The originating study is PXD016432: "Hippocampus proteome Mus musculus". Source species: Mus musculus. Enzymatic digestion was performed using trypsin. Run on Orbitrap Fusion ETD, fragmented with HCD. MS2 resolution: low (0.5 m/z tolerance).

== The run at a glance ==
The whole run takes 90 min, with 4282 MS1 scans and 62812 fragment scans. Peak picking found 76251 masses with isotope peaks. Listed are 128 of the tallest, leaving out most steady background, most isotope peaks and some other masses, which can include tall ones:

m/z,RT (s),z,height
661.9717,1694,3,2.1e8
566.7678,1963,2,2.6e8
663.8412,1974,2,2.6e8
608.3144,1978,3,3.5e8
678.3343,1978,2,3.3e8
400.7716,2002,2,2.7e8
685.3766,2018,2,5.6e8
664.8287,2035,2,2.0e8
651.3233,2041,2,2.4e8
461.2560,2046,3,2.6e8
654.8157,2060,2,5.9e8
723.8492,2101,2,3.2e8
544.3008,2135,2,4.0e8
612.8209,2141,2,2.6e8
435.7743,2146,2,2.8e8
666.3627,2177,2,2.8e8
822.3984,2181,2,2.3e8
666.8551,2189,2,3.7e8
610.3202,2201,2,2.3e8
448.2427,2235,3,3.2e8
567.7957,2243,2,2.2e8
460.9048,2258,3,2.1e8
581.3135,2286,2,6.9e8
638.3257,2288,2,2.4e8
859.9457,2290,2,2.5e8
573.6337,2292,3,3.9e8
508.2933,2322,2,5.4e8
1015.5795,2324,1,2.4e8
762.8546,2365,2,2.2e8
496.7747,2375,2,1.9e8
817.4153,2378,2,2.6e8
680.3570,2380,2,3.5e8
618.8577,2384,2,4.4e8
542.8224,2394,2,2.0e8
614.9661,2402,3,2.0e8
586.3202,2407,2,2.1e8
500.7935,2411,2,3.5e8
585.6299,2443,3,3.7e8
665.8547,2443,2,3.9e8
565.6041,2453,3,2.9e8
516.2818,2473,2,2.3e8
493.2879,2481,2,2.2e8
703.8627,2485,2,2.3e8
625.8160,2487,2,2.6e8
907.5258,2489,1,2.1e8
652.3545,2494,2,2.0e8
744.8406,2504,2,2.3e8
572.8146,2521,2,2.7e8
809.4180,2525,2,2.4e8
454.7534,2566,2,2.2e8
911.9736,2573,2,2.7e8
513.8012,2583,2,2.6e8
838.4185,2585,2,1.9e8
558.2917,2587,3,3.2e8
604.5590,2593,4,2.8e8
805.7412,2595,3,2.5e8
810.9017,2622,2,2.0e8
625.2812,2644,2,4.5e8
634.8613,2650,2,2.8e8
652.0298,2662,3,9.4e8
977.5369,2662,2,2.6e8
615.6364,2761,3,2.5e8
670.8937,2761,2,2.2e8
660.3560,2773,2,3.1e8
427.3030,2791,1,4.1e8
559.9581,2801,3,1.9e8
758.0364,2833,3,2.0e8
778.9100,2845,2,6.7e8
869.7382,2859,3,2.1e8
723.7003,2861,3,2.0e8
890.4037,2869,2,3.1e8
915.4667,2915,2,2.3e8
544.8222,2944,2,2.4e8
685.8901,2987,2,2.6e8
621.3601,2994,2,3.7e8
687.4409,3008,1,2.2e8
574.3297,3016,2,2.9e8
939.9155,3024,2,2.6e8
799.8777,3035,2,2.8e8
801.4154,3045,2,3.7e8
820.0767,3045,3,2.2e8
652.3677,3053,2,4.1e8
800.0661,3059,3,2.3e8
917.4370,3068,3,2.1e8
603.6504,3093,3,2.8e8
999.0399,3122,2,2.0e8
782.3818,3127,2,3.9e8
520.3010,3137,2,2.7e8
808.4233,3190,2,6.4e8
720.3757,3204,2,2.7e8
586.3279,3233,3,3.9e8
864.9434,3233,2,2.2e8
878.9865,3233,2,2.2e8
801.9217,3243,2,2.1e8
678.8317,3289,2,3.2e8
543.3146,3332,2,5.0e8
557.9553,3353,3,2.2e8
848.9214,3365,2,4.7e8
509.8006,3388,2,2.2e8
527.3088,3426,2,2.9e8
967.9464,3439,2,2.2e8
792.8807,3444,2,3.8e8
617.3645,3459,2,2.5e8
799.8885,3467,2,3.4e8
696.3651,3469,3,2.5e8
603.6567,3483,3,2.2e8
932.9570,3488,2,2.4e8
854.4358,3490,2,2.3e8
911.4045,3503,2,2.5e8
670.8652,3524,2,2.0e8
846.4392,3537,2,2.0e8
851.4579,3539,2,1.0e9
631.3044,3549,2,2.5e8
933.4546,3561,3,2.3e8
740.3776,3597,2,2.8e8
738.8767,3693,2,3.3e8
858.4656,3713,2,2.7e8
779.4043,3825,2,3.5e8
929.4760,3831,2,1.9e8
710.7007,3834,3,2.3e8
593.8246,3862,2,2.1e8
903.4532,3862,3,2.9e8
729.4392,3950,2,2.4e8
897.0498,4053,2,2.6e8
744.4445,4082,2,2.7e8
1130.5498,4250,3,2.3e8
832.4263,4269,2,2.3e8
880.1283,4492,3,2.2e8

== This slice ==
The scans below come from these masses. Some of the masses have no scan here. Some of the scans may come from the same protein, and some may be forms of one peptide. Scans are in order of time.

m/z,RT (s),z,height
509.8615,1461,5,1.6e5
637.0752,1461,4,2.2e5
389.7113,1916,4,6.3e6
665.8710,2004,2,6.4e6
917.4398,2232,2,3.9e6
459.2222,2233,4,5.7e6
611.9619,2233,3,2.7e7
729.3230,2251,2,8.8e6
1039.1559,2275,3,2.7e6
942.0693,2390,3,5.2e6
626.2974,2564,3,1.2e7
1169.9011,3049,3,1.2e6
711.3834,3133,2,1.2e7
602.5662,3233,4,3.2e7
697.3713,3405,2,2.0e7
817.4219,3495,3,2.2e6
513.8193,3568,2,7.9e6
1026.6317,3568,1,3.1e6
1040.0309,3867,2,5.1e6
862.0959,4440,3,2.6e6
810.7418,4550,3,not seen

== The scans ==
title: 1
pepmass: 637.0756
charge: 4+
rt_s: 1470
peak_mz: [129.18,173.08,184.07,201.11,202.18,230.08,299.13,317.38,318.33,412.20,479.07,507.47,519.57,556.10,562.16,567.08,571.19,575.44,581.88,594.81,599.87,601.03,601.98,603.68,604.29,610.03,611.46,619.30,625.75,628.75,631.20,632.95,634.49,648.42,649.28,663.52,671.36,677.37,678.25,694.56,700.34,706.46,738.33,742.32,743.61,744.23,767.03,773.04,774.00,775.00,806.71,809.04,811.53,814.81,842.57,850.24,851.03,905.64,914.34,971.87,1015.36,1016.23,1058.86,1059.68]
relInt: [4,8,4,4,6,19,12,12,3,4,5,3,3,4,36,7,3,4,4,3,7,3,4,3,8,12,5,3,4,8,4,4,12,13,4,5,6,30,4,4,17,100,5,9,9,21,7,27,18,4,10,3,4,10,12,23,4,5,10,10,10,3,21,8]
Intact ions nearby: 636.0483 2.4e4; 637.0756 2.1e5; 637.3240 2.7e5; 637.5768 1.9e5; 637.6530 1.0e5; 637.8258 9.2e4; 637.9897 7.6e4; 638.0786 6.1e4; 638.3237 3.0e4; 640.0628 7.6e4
Assignments: 634.49 = y5 | 742.32 = y13^2+ | 806.71 = y14^2+ | 850.24 = y15^2+ | 914.34 = y16^2+ | 610.03 = y16^3+ | 971.87 = y17^2+ | 1015.36 = y18^2+ | 677.37 = y18^3+ | 1058.86 = y19^2+ | 706.46 = y19^3+ | 773.04 = y21^3+ | 230.08 = b2 | 604.29 = b6 | 129.18 = y1-H2O | 842.57 = y7-NH3 | 299.13 = b3-H2O | 412.20 = b4-H2O | 202.18 = a2
Sequence: NDSLSSDQSESVRPSPPKPHRPK 0.99

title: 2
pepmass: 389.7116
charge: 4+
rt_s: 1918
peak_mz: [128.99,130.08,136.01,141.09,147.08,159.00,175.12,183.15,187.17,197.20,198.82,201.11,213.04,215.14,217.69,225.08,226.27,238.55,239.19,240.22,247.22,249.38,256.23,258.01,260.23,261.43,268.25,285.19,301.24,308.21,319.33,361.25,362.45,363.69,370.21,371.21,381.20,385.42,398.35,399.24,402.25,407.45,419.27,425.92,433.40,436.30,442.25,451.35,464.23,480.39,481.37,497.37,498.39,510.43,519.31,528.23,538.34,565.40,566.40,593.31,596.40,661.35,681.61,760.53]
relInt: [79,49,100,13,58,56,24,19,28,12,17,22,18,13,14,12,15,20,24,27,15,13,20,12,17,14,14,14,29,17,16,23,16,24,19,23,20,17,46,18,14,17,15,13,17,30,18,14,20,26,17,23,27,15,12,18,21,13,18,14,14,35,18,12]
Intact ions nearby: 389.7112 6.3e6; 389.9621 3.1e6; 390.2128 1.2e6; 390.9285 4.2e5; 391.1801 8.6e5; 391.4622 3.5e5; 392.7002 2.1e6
Assignments: 175.12 = y1 | 402.25 = y3 | 760.53 = y7 | 596.40 = b6 | 442.25 = b9^2+ | 285.19 = y2-H2O
Sequence: TPRPGSAESALSVQR 0.55; else TLHKTFKGDYFAK 0.10
Another sequence also explains some of the peaks.

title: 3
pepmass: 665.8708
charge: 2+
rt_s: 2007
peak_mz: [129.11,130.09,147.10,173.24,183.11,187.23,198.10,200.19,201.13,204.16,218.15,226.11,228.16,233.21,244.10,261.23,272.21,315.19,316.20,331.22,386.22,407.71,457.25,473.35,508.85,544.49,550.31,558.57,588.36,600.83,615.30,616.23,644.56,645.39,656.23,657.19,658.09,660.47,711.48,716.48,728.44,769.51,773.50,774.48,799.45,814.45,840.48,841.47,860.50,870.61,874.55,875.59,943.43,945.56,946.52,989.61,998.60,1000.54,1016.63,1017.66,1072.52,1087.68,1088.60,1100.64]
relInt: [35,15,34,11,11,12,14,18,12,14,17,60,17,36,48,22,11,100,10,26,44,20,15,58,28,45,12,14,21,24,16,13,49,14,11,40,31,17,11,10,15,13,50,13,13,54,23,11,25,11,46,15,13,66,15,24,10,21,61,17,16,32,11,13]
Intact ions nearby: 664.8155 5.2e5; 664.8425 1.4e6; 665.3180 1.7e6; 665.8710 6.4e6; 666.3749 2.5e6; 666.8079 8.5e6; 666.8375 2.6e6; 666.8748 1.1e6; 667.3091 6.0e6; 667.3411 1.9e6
Assignments: 147.10 = y1 | 218.15 = y2 | 331.22 = y3 | 588.36 = y5 | 716.48 = y6 | 773.50 = y7 | 874.55 = y8 | 945.56 = y9 | 473.35 = y9^2+ | 1016.63 = y10 | 508.85 = y10^2+ | 1087.68 = y11 | 544.49 = y11^2+ | 600.83 = y12^2+ | 244.10 = b2 | 315.19 = b3 | 386.22 = b4 | 457.25 = b5 | 615.30 = b7 | 1000.54 = b10 | 129.11 = y1-H2O | 200.19 = y2-H2O | 998.60 = y10-H2O | 226.11 = b2-H2O | 657.19 = prec-H2O^2+ | 774.48 = y7 M+1 | 875.59 = y8 M+1 | 946.52 = y9 M+1 | 1017.66 = y10 M+1 | 1088.60 = y11 M+1
Sequence: [Carbamyl]-SLAAATGKQELAK 0.90

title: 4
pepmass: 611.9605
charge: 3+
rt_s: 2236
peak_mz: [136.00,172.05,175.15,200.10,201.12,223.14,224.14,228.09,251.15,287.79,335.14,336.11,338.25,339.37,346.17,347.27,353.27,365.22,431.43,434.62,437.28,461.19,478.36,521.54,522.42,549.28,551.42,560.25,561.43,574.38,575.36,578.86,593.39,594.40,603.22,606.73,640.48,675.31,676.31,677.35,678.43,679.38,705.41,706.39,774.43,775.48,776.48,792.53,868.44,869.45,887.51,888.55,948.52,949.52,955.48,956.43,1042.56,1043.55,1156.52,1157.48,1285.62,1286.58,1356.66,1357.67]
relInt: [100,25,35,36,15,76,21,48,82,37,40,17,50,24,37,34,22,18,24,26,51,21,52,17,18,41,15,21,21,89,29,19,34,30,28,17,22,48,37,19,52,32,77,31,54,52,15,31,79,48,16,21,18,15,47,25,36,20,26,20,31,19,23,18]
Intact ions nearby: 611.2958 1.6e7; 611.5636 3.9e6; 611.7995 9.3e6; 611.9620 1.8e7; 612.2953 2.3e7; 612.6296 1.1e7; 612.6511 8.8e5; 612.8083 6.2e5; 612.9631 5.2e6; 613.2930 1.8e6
Assignments: 175.15 = y1 | 338.25 = y2 | 437.28 = y3 | 574.38 = y4 | 287.79 = y4^2+ | 705.41 = y5 | 353.27 = y5^2+ | 868.44 = y6 | 955.48 = y7 | 1042.56 = y8 | 1156.52 = y9 | 578.86 = y9^2+ | 1285.62 = y10 | 1356.66 = y11 | 251.15 = b2 | 365.22 = b3 | 549.28 = b5 | 678.43 = b6 | 431.43 = b8-H2O^2+ | 948.52 = b9-H2O | 223.14 = a2 | 478.36 = b4 or y7^2+ | 792.53 = y13^2+ or b7 | 136.00 = imm. Y | 575.36 = y4 M+1 | 706.39 = y5 M+1 | 869.45 = y6 M+1 | 956.43 = y7 M+1 | 1043.55 = y8 M+1 | 1157.48 = y9 M+1 | 1286.58 = y10 M+1 | 1357.67 = y11 M+1
Sequence: HLNLAENSSYMHVYR 0.99

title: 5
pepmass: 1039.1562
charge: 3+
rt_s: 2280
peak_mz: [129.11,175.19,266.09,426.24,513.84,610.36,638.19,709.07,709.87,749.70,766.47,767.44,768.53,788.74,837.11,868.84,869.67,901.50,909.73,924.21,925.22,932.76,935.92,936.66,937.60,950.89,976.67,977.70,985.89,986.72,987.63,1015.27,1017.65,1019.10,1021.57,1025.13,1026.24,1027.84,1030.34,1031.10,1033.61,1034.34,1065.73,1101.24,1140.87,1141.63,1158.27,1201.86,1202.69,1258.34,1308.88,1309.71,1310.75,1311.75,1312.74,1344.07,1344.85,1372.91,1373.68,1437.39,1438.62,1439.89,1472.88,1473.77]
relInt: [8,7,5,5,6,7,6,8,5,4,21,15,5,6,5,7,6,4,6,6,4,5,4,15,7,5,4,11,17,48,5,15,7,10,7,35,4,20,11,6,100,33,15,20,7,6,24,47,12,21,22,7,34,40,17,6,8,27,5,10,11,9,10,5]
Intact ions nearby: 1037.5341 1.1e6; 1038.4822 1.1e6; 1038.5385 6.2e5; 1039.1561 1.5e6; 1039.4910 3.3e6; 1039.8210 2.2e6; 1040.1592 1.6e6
Assignments: 175.19 = y1 | 513.84 = y9^2+ | 837.11 = y16^2+ | 901.50 = y17^2+ | 986.72 = y19^2+ | 1015.27 = y20^2+ | 1065.73 = y21^2+ | 1101.24 = y22^2+ | 1158.27 = y23^2+ | 1201.86 = y24^2+ | 1258.34 = y25^2+ | 1308.88 = y26^2+ | 1344.07 = y27^2+ | 1372.91 = y28^2+ | 1437.39 = y29^2+ | 1472.88 = y30^2+ | 924.21 = b19^2+ | 977.70 = y19-H2O^2+
Sequence: K[Carbamyl]AEGATLSNATGAVESTSQAGDRGSVSSYDR 0.35; else [Carbamyl]-KAEGATLSNATGAVESTSQAGDRGSVSSYDR 0.05
The doubt is over which residue is modified.

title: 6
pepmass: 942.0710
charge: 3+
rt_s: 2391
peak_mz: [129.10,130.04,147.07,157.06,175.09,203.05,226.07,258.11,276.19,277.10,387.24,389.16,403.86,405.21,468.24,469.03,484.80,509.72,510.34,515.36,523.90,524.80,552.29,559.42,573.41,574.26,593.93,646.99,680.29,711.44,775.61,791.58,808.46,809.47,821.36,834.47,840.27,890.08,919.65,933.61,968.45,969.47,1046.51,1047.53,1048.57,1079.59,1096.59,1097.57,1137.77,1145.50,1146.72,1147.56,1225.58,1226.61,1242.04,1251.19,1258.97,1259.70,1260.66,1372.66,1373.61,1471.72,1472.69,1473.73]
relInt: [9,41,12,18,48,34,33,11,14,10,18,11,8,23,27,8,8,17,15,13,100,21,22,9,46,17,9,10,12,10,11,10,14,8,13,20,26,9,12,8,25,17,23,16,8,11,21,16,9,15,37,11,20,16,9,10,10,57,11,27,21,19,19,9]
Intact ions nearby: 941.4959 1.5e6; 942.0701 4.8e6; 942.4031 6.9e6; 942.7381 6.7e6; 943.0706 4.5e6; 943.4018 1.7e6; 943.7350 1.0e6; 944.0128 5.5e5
Assignments: 147.07 = y1 | 276.19 = y2 | 405.21 = y3 | 552.29 = y4 | 680.29 = y5 | 808.46 = y6 | 968.45 = y7 | 484.80 = y7^2+ | 1372.66 = y10 | 1471.72 = y11 | 387.24 = y3-H2O | 573.41 = b5-H2O | 834.47 = b7-NH3 | 175.09 = a2 | 203.05 = b2 or y3^2+ | 791.58 = b13-H2O^2+ or y12-H2O^2+ | 1096.59 = y8 or b9 | 1225.58 = y9 or b10 | 809.47 = y6 M+1 | 969.47 = y7 M+1 | 1373.61 = y10 M+1 | 1472.69 = y11 M+1
Sequence: TTPQYMEGM[Carbamidomethyl]EQVFEQC[Carbamidomethyl]QQFEEK 0.30; else TTPQYM[Carbamidomethyl]EGMEQVFEQC[Carbamidomethyl]QQFEEK 0.20; else TTPQYMEGME[Carbamidomethyl]QVFEQC[Carbamidomethyl]QQFEEK 0.10; else TTPQYME[Carbamidomethyl]GMEQVFEQC[Carbamidomethyl]QQFEEK 0.05
The doubt is over which residue is modified.

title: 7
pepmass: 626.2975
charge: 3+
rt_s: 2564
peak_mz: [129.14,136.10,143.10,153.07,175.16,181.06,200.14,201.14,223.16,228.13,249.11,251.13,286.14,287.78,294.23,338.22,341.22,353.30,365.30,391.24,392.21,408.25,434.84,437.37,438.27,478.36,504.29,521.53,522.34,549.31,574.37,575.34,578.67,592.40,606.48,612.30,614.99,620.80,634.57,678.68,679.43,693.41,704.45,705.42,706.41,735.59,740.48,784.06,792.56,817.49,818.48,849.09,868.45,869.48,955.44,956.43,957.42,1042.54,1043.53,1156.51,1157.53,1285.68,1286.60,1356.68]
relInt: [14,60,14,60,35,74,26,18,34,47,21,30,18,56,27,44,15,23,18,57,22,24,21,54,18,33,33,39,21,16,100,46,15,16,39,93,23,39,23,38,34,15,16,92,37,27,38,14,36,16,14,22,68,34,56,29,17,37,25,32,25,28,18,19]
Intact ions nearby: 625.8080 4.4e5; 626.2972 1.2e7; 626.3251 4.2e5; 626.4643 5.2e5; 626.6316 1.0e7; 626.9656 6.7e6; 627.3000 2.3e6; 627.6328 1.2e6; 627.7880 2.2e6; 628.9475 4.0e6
Compared with scan 4, this peptide measures about 43.01 Da heavier. Recurring here: scan 4's y5, y5^2+, y6, y7, y8, y9, y10 and y11. Moved by the same mass: that scan's b2 to 294.23, b3 to 408.25, b5 to 592.40.
Assignments: 175.16 = y1 | 338.22 = y2 | 437.37 = y3 | 574.37 = y4 | 705.42 = y5 | 353.30 = y5^2+ | 868.45 = y6 | 434.84 = y6^2+ | 955.44 = y7 | 478.36 = y7^2+ | 1042.54 = y8 | 1156.51 = y9 | 1285.68 = y10 | 1356.68 = y11 | 678.68 = y11^2+ | 735.59 = y12^2+ | 792.56 = y13^2+ | 849.09 = y14^2+ | 181.06 = b1 | 294.23 = b2 | 408.25 = b3 | 592.40 = b5 | 634.57 = y10-H2O^2+ | 391.24 = b3-NH3 | 504.29 = b4-NH3 | 704.45 = b6-NH3 | 153.07 = a1 | 693.41 = a6 | 136.10 = imm. Y | 438.27 = y3 M+1 | 575.34 = y4 M+1 | 706.41 = y5 M+1 | 869.48 = y6 M+1 | 956.43 = y7 M+1 | 1043.53 = y8 M+1 | 1157.53 = y9 M+1 | 1286.60 = y10 M+1
Sequence: [Carbamyl]-HLNLAENSSYMHVYR 0.85

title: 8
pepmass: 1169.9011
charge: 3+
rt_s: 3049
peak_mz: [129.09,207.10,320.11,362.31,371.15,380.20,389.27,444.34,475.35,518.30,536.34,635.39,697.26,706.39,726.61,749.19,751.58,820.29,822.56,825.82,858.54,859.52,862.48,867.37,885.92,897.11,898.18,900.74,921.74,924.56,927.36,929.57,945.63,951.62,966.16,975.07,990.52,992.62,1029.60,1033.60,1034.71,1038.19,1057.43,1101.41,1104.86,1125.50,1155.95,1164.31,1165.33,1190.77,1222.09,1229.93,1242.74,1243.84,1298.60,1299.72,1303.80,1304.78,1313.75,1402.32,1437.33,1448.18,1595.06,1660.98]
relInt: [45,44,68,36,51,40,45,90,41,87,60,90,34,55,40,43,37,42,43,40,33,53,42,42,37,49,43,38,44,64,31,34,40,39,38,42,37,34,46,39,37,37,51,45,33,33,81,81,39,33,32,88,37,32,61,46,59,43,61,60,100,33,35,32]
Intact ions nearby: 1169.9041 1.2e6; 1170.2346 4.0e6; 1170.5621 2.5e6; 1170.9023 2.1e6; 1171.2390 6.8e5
Assignments: 362.31 = y3 | 475.35 = y4 | 751.58 = y6 | 822.56 = y7 | 951.62 = y8 | 1242.74 = y10 | 1313.75 = y11 | 885.92 = y15^2+ | 929.57 = y16^2+ | 1029.60 = y18^2+ | 1437.33 = y26^2+ | 1595.06 = y29^2+ | 1101.41 = y30^3+ | 207.10 = b1 | 536.34 = b4 | 635.39 = b5 | 706.39 = b6 | 825.82 = b15^2+ | 389.27 = b3-H2O | 518.30 = b4-H2O | 1164.31 = prec-H2O^3+ | 1243.84 = y10 M+1
Sequence: [Carbamyl]-YLSEVASGENKQTTVSNSQQAYQEAFEISKK 0.90

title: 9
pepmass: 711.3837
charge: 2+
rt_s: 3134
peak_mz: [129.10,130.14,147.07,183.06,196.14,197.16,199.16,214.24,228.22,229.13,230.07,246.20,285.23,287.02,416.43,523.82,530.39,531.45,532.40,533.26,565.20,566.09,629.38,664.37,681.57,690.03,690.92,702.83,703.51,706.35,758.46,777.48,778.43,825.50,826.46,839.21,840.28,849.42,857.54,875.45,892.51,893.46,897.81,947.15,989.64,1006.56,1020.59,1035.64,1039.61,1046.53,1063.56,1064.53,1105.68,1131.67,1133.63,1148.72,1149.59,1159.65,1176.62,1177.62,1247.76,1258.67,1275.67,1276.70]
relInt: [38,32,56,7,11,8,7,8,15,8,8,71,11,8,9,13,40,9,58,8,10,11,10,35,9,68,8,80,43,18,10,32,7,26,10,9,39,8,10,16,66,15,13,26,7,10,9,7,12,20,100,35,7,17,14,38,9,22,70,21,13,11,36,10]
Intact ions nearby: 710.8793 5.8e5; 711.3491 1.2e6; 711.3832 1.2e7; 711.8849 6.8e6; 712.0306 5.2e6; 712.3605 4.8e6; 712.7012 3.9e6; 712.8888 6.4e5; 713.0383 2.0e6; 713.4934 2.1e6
Assignments: -
Sequence: unidentified

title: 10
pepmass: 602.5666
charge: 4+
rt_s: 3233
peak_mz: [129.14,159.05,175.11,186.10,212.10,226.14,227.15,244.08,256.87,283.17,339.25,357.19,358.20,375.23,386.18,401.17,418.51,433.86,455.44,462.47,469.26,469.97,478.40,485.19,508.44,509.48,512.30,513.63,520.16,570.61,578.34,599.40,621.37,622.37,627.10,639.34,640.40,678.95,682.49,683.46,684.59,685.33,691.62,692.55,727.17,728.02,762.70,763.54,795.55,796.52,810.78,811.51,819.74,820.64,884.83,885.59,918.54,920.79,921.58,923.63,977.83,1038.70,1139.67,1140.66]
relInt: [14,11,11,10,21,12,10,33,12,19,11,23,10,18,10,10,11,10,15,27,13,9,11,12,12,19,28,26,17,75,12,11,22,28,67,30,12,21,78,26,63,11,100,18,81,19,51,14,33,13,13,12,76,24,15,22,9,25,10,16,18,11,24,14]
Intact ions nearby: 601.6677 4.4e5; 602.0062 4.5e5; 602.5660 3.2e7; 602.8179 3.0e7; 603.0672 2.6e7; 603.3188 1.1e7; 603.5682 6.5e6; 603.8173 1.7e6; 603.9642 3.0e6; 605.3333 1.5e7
Assignments: 175.11 = y1 | 375.23 = y3 | 512.30 = y4 | 256.87 = y4^2+ | 682.49 = y6 | 795.55 = y7 | 923.63 = y8 | 462.47 = y8^2+ | 1038.70 = y9 | 1139.67 = y10 | 570.61 = y10^2+ | 627.10 = y11^2+ | 691.62 = y12^2+ | 727.17 = y13^2+ | 762.70 = y14^2+ | 819.74 = y15^2+ | 920.79 = y17^2+ | 977.83 = y18^2+ | 684.59 = y19^3+ | 244.08 = b2 | 357.19 = b3 | 639.34 = b6 | 578.34 = b11^2+ | 685.33 = b13^2+ | 226.14 = b2-H2O | 339.25 = b3-H2O | 621.37 = b6-H2O | 640.40 = b6 M+1 | 683.46 = y6 M+1 | 796.52 = y7 M+1 | 1140.66 = y10 M+1
Sequence: QDLPNAMNAAEITDKLGLHSLR 0.99

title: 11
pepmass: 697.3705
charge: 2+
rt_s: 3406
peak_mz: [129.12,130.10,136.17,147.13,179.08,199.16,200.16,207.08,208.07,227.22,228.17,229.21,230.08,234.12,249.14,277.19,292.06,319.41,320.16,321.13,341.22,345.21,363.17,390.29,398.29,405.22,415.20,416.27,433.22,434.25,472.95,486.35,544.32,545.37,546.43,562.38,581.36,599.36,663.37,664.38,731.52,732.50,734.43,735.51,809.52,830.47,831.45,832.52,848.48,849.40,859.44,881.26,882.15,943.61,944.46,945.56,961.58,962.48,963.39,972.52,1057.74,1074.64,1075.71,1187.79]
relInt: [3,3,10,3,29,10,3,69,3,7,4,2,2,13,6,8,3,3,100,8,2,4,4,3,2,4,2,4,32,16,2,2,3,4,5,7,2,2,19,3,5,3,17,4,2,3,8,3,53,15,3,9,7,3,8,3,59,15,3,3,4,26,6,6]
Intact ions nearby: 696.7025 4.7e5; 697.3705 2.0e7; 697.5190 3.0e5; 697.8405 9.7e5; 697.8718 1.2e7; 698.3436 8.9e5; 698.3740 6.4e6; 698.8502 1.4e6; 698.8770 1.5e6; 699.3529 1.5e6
Assignments: 147.13 = y1 | 234.12 = y2 | 363.17 = y3 | 434.25 = y4 | 562.38 = y5 | 663.37 = y6 | 734.43 = y7 | 848.48 = y8 | 961.58 = y9 | 1074.64 = y10 | 1187.79 = y11 | 207.08 = b1 | 320.16 = b2 | 433.22 = b3 | 546.43 = b4 | 731.52 = b6 | 832.52 = b7 | 129.12 = y1-H2O | 345.21 = y3-H2O | 544.32 = y5-H2O | 545.37 = y5-NH3 | 830.47 = y8-H2O | 831.45 = y8-NH3 | 944.46 = y9-NH3 | 415.20 = b3-H2O | 179.08 = a1 | 405.22 = a3 | 136.17 = imm. Y | 664.38 = y6 M+1 | 732.50 = b6 M+1 | 735.51 = y7 M+1 | 849.40 = y8 M+1 | 945.56 = y9-NH3 M+1 | 962.48 = y9 M+1 | 1075.71 = y10 M+1
Sequence: [Carbamyl]-YLILNATQAESK 0.90

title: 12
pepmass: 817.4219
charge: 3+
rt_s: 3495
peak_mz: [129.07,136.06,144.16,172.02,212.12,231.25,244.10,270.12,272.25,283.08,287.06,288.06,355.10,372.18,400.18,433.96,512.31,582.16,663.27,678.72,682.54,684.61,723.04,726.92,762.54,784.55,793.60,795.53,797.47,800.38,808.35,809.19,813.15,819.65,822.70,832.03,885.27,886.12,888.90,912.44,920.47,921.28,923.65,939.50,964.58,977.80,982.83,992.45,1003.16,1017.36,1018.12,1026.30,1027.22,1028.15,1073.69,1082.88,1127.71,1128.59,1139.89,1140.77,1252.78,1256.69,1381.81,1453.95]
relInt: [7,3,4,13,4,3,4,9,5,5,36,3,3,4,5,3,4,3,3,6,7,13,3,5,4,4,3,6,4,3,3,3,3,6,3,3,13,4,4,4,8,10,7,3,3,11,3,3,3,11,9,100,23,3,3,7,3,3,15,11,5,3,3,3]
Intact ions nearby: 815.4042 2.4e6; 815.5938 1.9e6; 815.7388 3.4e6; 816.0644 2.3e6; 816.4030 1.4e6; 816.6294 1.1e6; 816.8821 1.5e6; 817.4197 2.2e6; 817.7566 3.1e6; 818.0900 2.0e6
Compared with scan 10, this peptide measures about 43.01 Da heavier. Recurring here: that scan's y7, y8, y10, y13^2+, y14^2+, y17^2+, y18^2+ and y19^3+. Moved by the same mass: scan 10's b2 to 287.06, b3 to 400.18.
Assignments: 512.31 = y4 | 795.53 = y7 | 923.65 = y8 | 1139.89 = y10 | 1252.78 = y11 | 1381.81 = y12 | 726.92 = y13^2+ | 762.54 = y14^2+ | 920.47 = y17^2+ | 977.80 = y18^2+ | 1026.30 = y19^2+ | 684.61 = y19^3+ | 1082.88 = y20^2+ | 172.02 = b1 | 287.06 = b2 | 400.18 = b3 | 1017.36 = y19-H2O^2+ | 372.18 = a3 | 270.12 = b2-NH3 or y2-H2O | 885.27 = y16^2+ or b16^2+ | 1140.77 = y10 M+1
Sequence: [Carbamyl]-QDLPNAMNAAEITDKLGLHSLR 0.90

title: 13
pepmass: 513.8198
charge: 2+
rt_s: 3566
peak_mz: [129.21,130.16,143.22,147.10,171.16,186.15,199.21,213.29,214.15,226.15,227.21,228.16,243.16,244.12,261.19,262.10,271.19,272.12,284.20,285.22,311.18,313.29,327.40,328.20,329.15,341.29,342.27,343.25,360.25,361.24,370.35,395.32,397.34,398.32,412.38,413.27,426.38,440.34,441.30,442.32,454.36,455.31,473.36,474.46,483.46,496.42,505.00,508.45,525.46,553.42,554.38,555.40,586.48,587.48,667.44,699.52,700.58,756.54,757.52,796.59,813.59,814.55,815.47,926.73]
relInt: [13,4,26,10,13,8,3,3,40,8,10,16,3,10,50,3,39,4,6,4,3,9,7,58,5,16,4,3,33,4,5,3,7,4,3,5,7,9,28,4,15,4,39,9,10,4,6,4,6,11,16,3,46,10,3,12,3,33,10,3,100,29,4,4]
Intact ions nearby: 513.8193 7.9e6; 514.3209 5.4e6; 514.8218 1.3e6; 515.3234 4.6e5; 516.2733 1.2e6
Assignments: 147.10 = y1 | 261.19 = y2 | 360.25 = y3 | 473.36 = y4 | 586.48 = y5 | 699.52 = y6 | 756.54 = y7 | 813.59 = y8 | 926.73 = y9 | 214.15 = b2 | 271.19 = b3 | 328.20 = b4 | 441.30 = b5 | 554.38 = b6 | 667.44 = b7 | 129.21 = y1-H2O | 244.12 = y2-NH3 | 796.59 = y8-NH3 | 186.15 = a2 | 413.27 = a5 | 505.00 = prec-H2O^2+ | 361.24 = y3 M+1 | 442.32 = b5 M+1 | 474.46 = y4 M+1 | 555.40 = b6 M+1 | 587.48 = y5 M+1 | 700.58 = y6 M+1 | 757.52 = y7 M+1 | 814.55 = y8 M+1
Sequence: [Carbamyl]-GLGGLILVNK 0.90

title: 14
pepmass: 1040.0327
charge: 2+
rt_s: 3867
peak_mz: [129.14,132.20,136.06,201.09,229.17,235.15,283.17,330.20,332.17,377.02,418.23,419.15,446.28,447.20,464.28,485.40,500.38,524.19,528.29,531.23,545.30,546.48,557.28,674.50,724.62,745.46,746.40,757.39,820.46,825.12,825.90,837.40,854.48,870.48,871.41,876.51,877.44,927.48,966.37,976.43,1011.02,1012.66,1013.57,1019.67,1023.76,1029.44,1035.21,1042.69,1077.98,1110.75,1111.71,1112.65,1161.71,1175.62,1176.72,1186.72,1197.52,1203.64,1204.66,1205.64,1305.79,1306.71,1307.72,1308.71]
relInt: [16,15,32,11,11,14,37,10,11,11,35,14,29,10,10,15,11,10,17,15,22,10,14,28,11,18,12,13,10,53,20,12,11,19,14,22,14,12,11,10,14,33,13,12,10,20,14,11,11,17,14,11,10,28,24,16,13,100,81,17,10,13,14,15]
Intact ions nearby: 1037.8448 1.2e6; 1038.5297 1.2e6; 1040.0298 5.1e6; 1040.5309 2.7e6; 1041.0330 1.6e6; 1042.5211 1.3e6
Assignments: 132.20 = y1 | 332.17 = y3 | 876.51 = y8 | 485.40 = b4 | 757.39 = b7 | 870.48 = b8 | 927.48 = b9 | 1203.64 = b11 | 825.12 = b15^2+ | 1305.79 = y12-NH3 | 1186.72 = b11-NH3 | 229.17 = a2 | 136.06 = imm. Y | 877.44 = y8 M+1 | 1204.66 = b11 M+1
Sequence: [Carbamyl]-GRLDSGQLGLYPANYVEAI 0.35

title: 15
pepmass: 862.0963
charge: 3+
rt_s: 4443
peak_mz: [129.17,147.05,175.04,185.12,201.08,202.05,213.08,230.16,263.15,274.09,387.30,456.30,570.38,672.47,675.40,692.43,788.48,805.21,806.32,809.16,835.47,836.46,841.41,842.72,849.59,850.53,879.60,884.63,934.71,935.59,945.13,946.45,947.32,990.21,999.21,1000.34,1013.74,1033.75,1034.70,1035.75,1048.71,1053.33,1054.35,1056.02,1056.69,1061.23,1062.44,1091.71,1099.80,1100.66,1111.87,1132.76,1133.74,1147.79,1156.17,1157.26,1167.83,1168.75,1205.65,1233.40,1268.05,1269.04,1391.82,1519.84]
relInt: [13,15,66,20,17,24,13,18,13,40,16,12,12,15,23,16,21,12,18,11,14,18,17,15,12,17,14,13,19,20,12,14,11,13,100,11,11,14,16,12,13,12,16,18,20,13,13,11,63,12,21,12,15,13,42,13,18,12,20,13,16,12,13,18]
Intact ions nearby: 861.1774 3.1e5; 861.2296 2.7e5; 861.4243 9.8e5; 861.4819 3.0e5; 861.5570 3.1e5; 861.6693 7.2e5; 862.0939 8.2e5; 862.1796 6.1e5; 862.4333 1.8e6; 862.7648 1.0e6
Assignments: 675.40 = y5 | 788.48 = y6 | 1048.71 = y8 | 1391.82 = y11 | 1519.84 = y12 | 879.60 = y14^2+ | 999.21 = y17^2+ | 1056.02 = y18^2+ | 1099.80 = y19^2+ | 1156.17 = y20^2+ | 274.09 = b2 | 387.30 = b3 | 842.72 = b15^2+ | 990.21 = y17-H2O^2+ | 456.30 = b4-H2O | 570.38 = b5-H2O | 147.05 = a1 | 175.04 = b1 or y1 | 1205.65 = b21^2+ or y21^2+
Sequence: [Carbamyl]-MVISNPAATHQDIDFLIEEIER 0.85

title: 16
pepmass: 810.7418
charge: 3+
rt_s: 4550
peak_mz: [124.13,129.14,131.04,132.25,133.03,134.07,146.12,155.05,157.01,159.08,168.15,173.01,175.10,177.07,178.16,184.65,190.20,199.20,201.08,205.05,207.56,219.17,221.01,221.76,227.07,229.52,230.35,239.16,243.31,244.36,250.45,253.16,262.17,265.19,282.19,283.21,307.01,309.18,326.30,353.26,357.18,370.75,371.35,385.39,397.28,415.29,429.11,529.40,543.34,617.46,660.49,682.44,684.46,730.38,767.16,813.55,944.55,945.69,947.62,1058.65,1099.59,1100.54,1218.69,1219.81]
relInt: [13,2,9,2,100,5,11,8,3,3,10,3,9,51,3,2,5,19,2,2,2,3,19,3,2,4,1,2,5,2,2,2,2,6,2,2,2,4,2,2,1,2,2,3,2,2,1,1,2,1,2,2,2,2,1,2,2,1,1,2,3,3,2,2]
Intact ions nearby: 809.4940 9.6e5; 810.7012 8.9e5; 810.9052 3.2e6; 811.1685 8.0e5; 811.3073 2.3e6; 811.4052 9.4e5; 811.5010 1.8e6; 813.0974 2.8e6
Assignments: 309.18 = y5^2+ | 730.38 = y6 | 1218.69 = y10 | 173.01 = b1 | 1099.59 = b9 | 283.21 = b2-H2O | 397.28 = b3-NH3 | 1219.81 = y10 M+1
Sequence: [Carbamyl]-EKIEAELQDIC[Carbamidomethyl]NDVLELLDK 0.35

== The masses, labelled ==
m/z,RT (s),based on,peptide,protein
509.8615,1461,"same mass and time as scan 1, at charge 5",NDSLSSDQSESVRPSPPKPHRPK,Rims1
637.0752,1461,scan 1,NDSLSSDQSESVRPSPPKPHRPK,Rims1
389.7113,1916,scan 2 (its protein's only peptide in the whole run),TPRPGSAESALSVQR (uncertain),"Zdhhc8, if the peptide is right (rests on one peptide)"
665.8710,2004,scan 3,[Carbamyl]-SLAAATGKQELAK,Sst
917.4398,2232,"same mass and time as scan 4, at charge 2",HLNLAENSSYMHVYR,Pacsin1
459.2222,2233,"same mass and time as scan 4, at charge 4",HLNLAENSSYMHVYR,Pacsin1
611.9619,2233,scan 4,HLNLAENSSYMHVYR,Pacsin1
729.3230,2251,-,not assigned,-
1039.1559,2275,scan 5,K[Carbamyl]AEGATLSNATGAVESTSQAGDRGSVSSYDR (only a guess),"Pacsin1, if the peptide is right"
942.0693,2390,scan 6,TTPQYMEGM[Carbamidomethyl]EQVFEQC[Carbamidomethyl]QQFEEK (only a guess),"Pacsin1, if the peptide is right"
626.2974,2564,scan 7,[Carbamyl]-HLNLAENSSYMHVYR,Pacsin1
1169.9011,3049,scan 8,[Carbamyl]-YLSEVASGENKQTTVSNSQQAYQEAFEISKK,Ywhab
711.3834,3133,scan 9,not assigned,-
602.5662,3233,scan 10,QDLPNAMNAAEITDKLGLHSLR,Arf1 (or a close relative)
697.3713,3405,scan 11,[Carbamyl]-YLILNATQAESK,Ywhab
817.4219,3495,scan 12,[Carbamyl]-QDLPNAMNAAEITDKLGLHSLR,Arf1 (or a close relative)
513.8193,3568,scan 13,[Carbamyl]-GLGGLILVNK,Asrgl1
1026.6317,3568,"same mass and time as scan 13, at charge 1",[Carbamyl]-GLGGLILVNK,Asrgl1
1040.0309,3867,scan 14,[Carbamyl]-GRLDSGQLGLYPANYVEAI (only a guess),"Pacsin1, if the peptide is right"
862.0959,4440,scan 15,[Carbamyl]-MVISNPAATHQDIDFLIEEIER,Gad2
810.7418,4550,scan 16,[Carbamyl]-EKIEAELQDIC[Carbamidomethyl]NDVLELLDK (only a guess),"Ywhab, if the peptide is right"

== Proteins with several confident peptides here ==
- Scans 8 and 11: 2 peptides of 14-3-3 protein beta/alpha (Ywhab, Q9CQV8). These scans cover residues 106-117 and 130-160 of its 246 residues. Scan 16 may belong here too.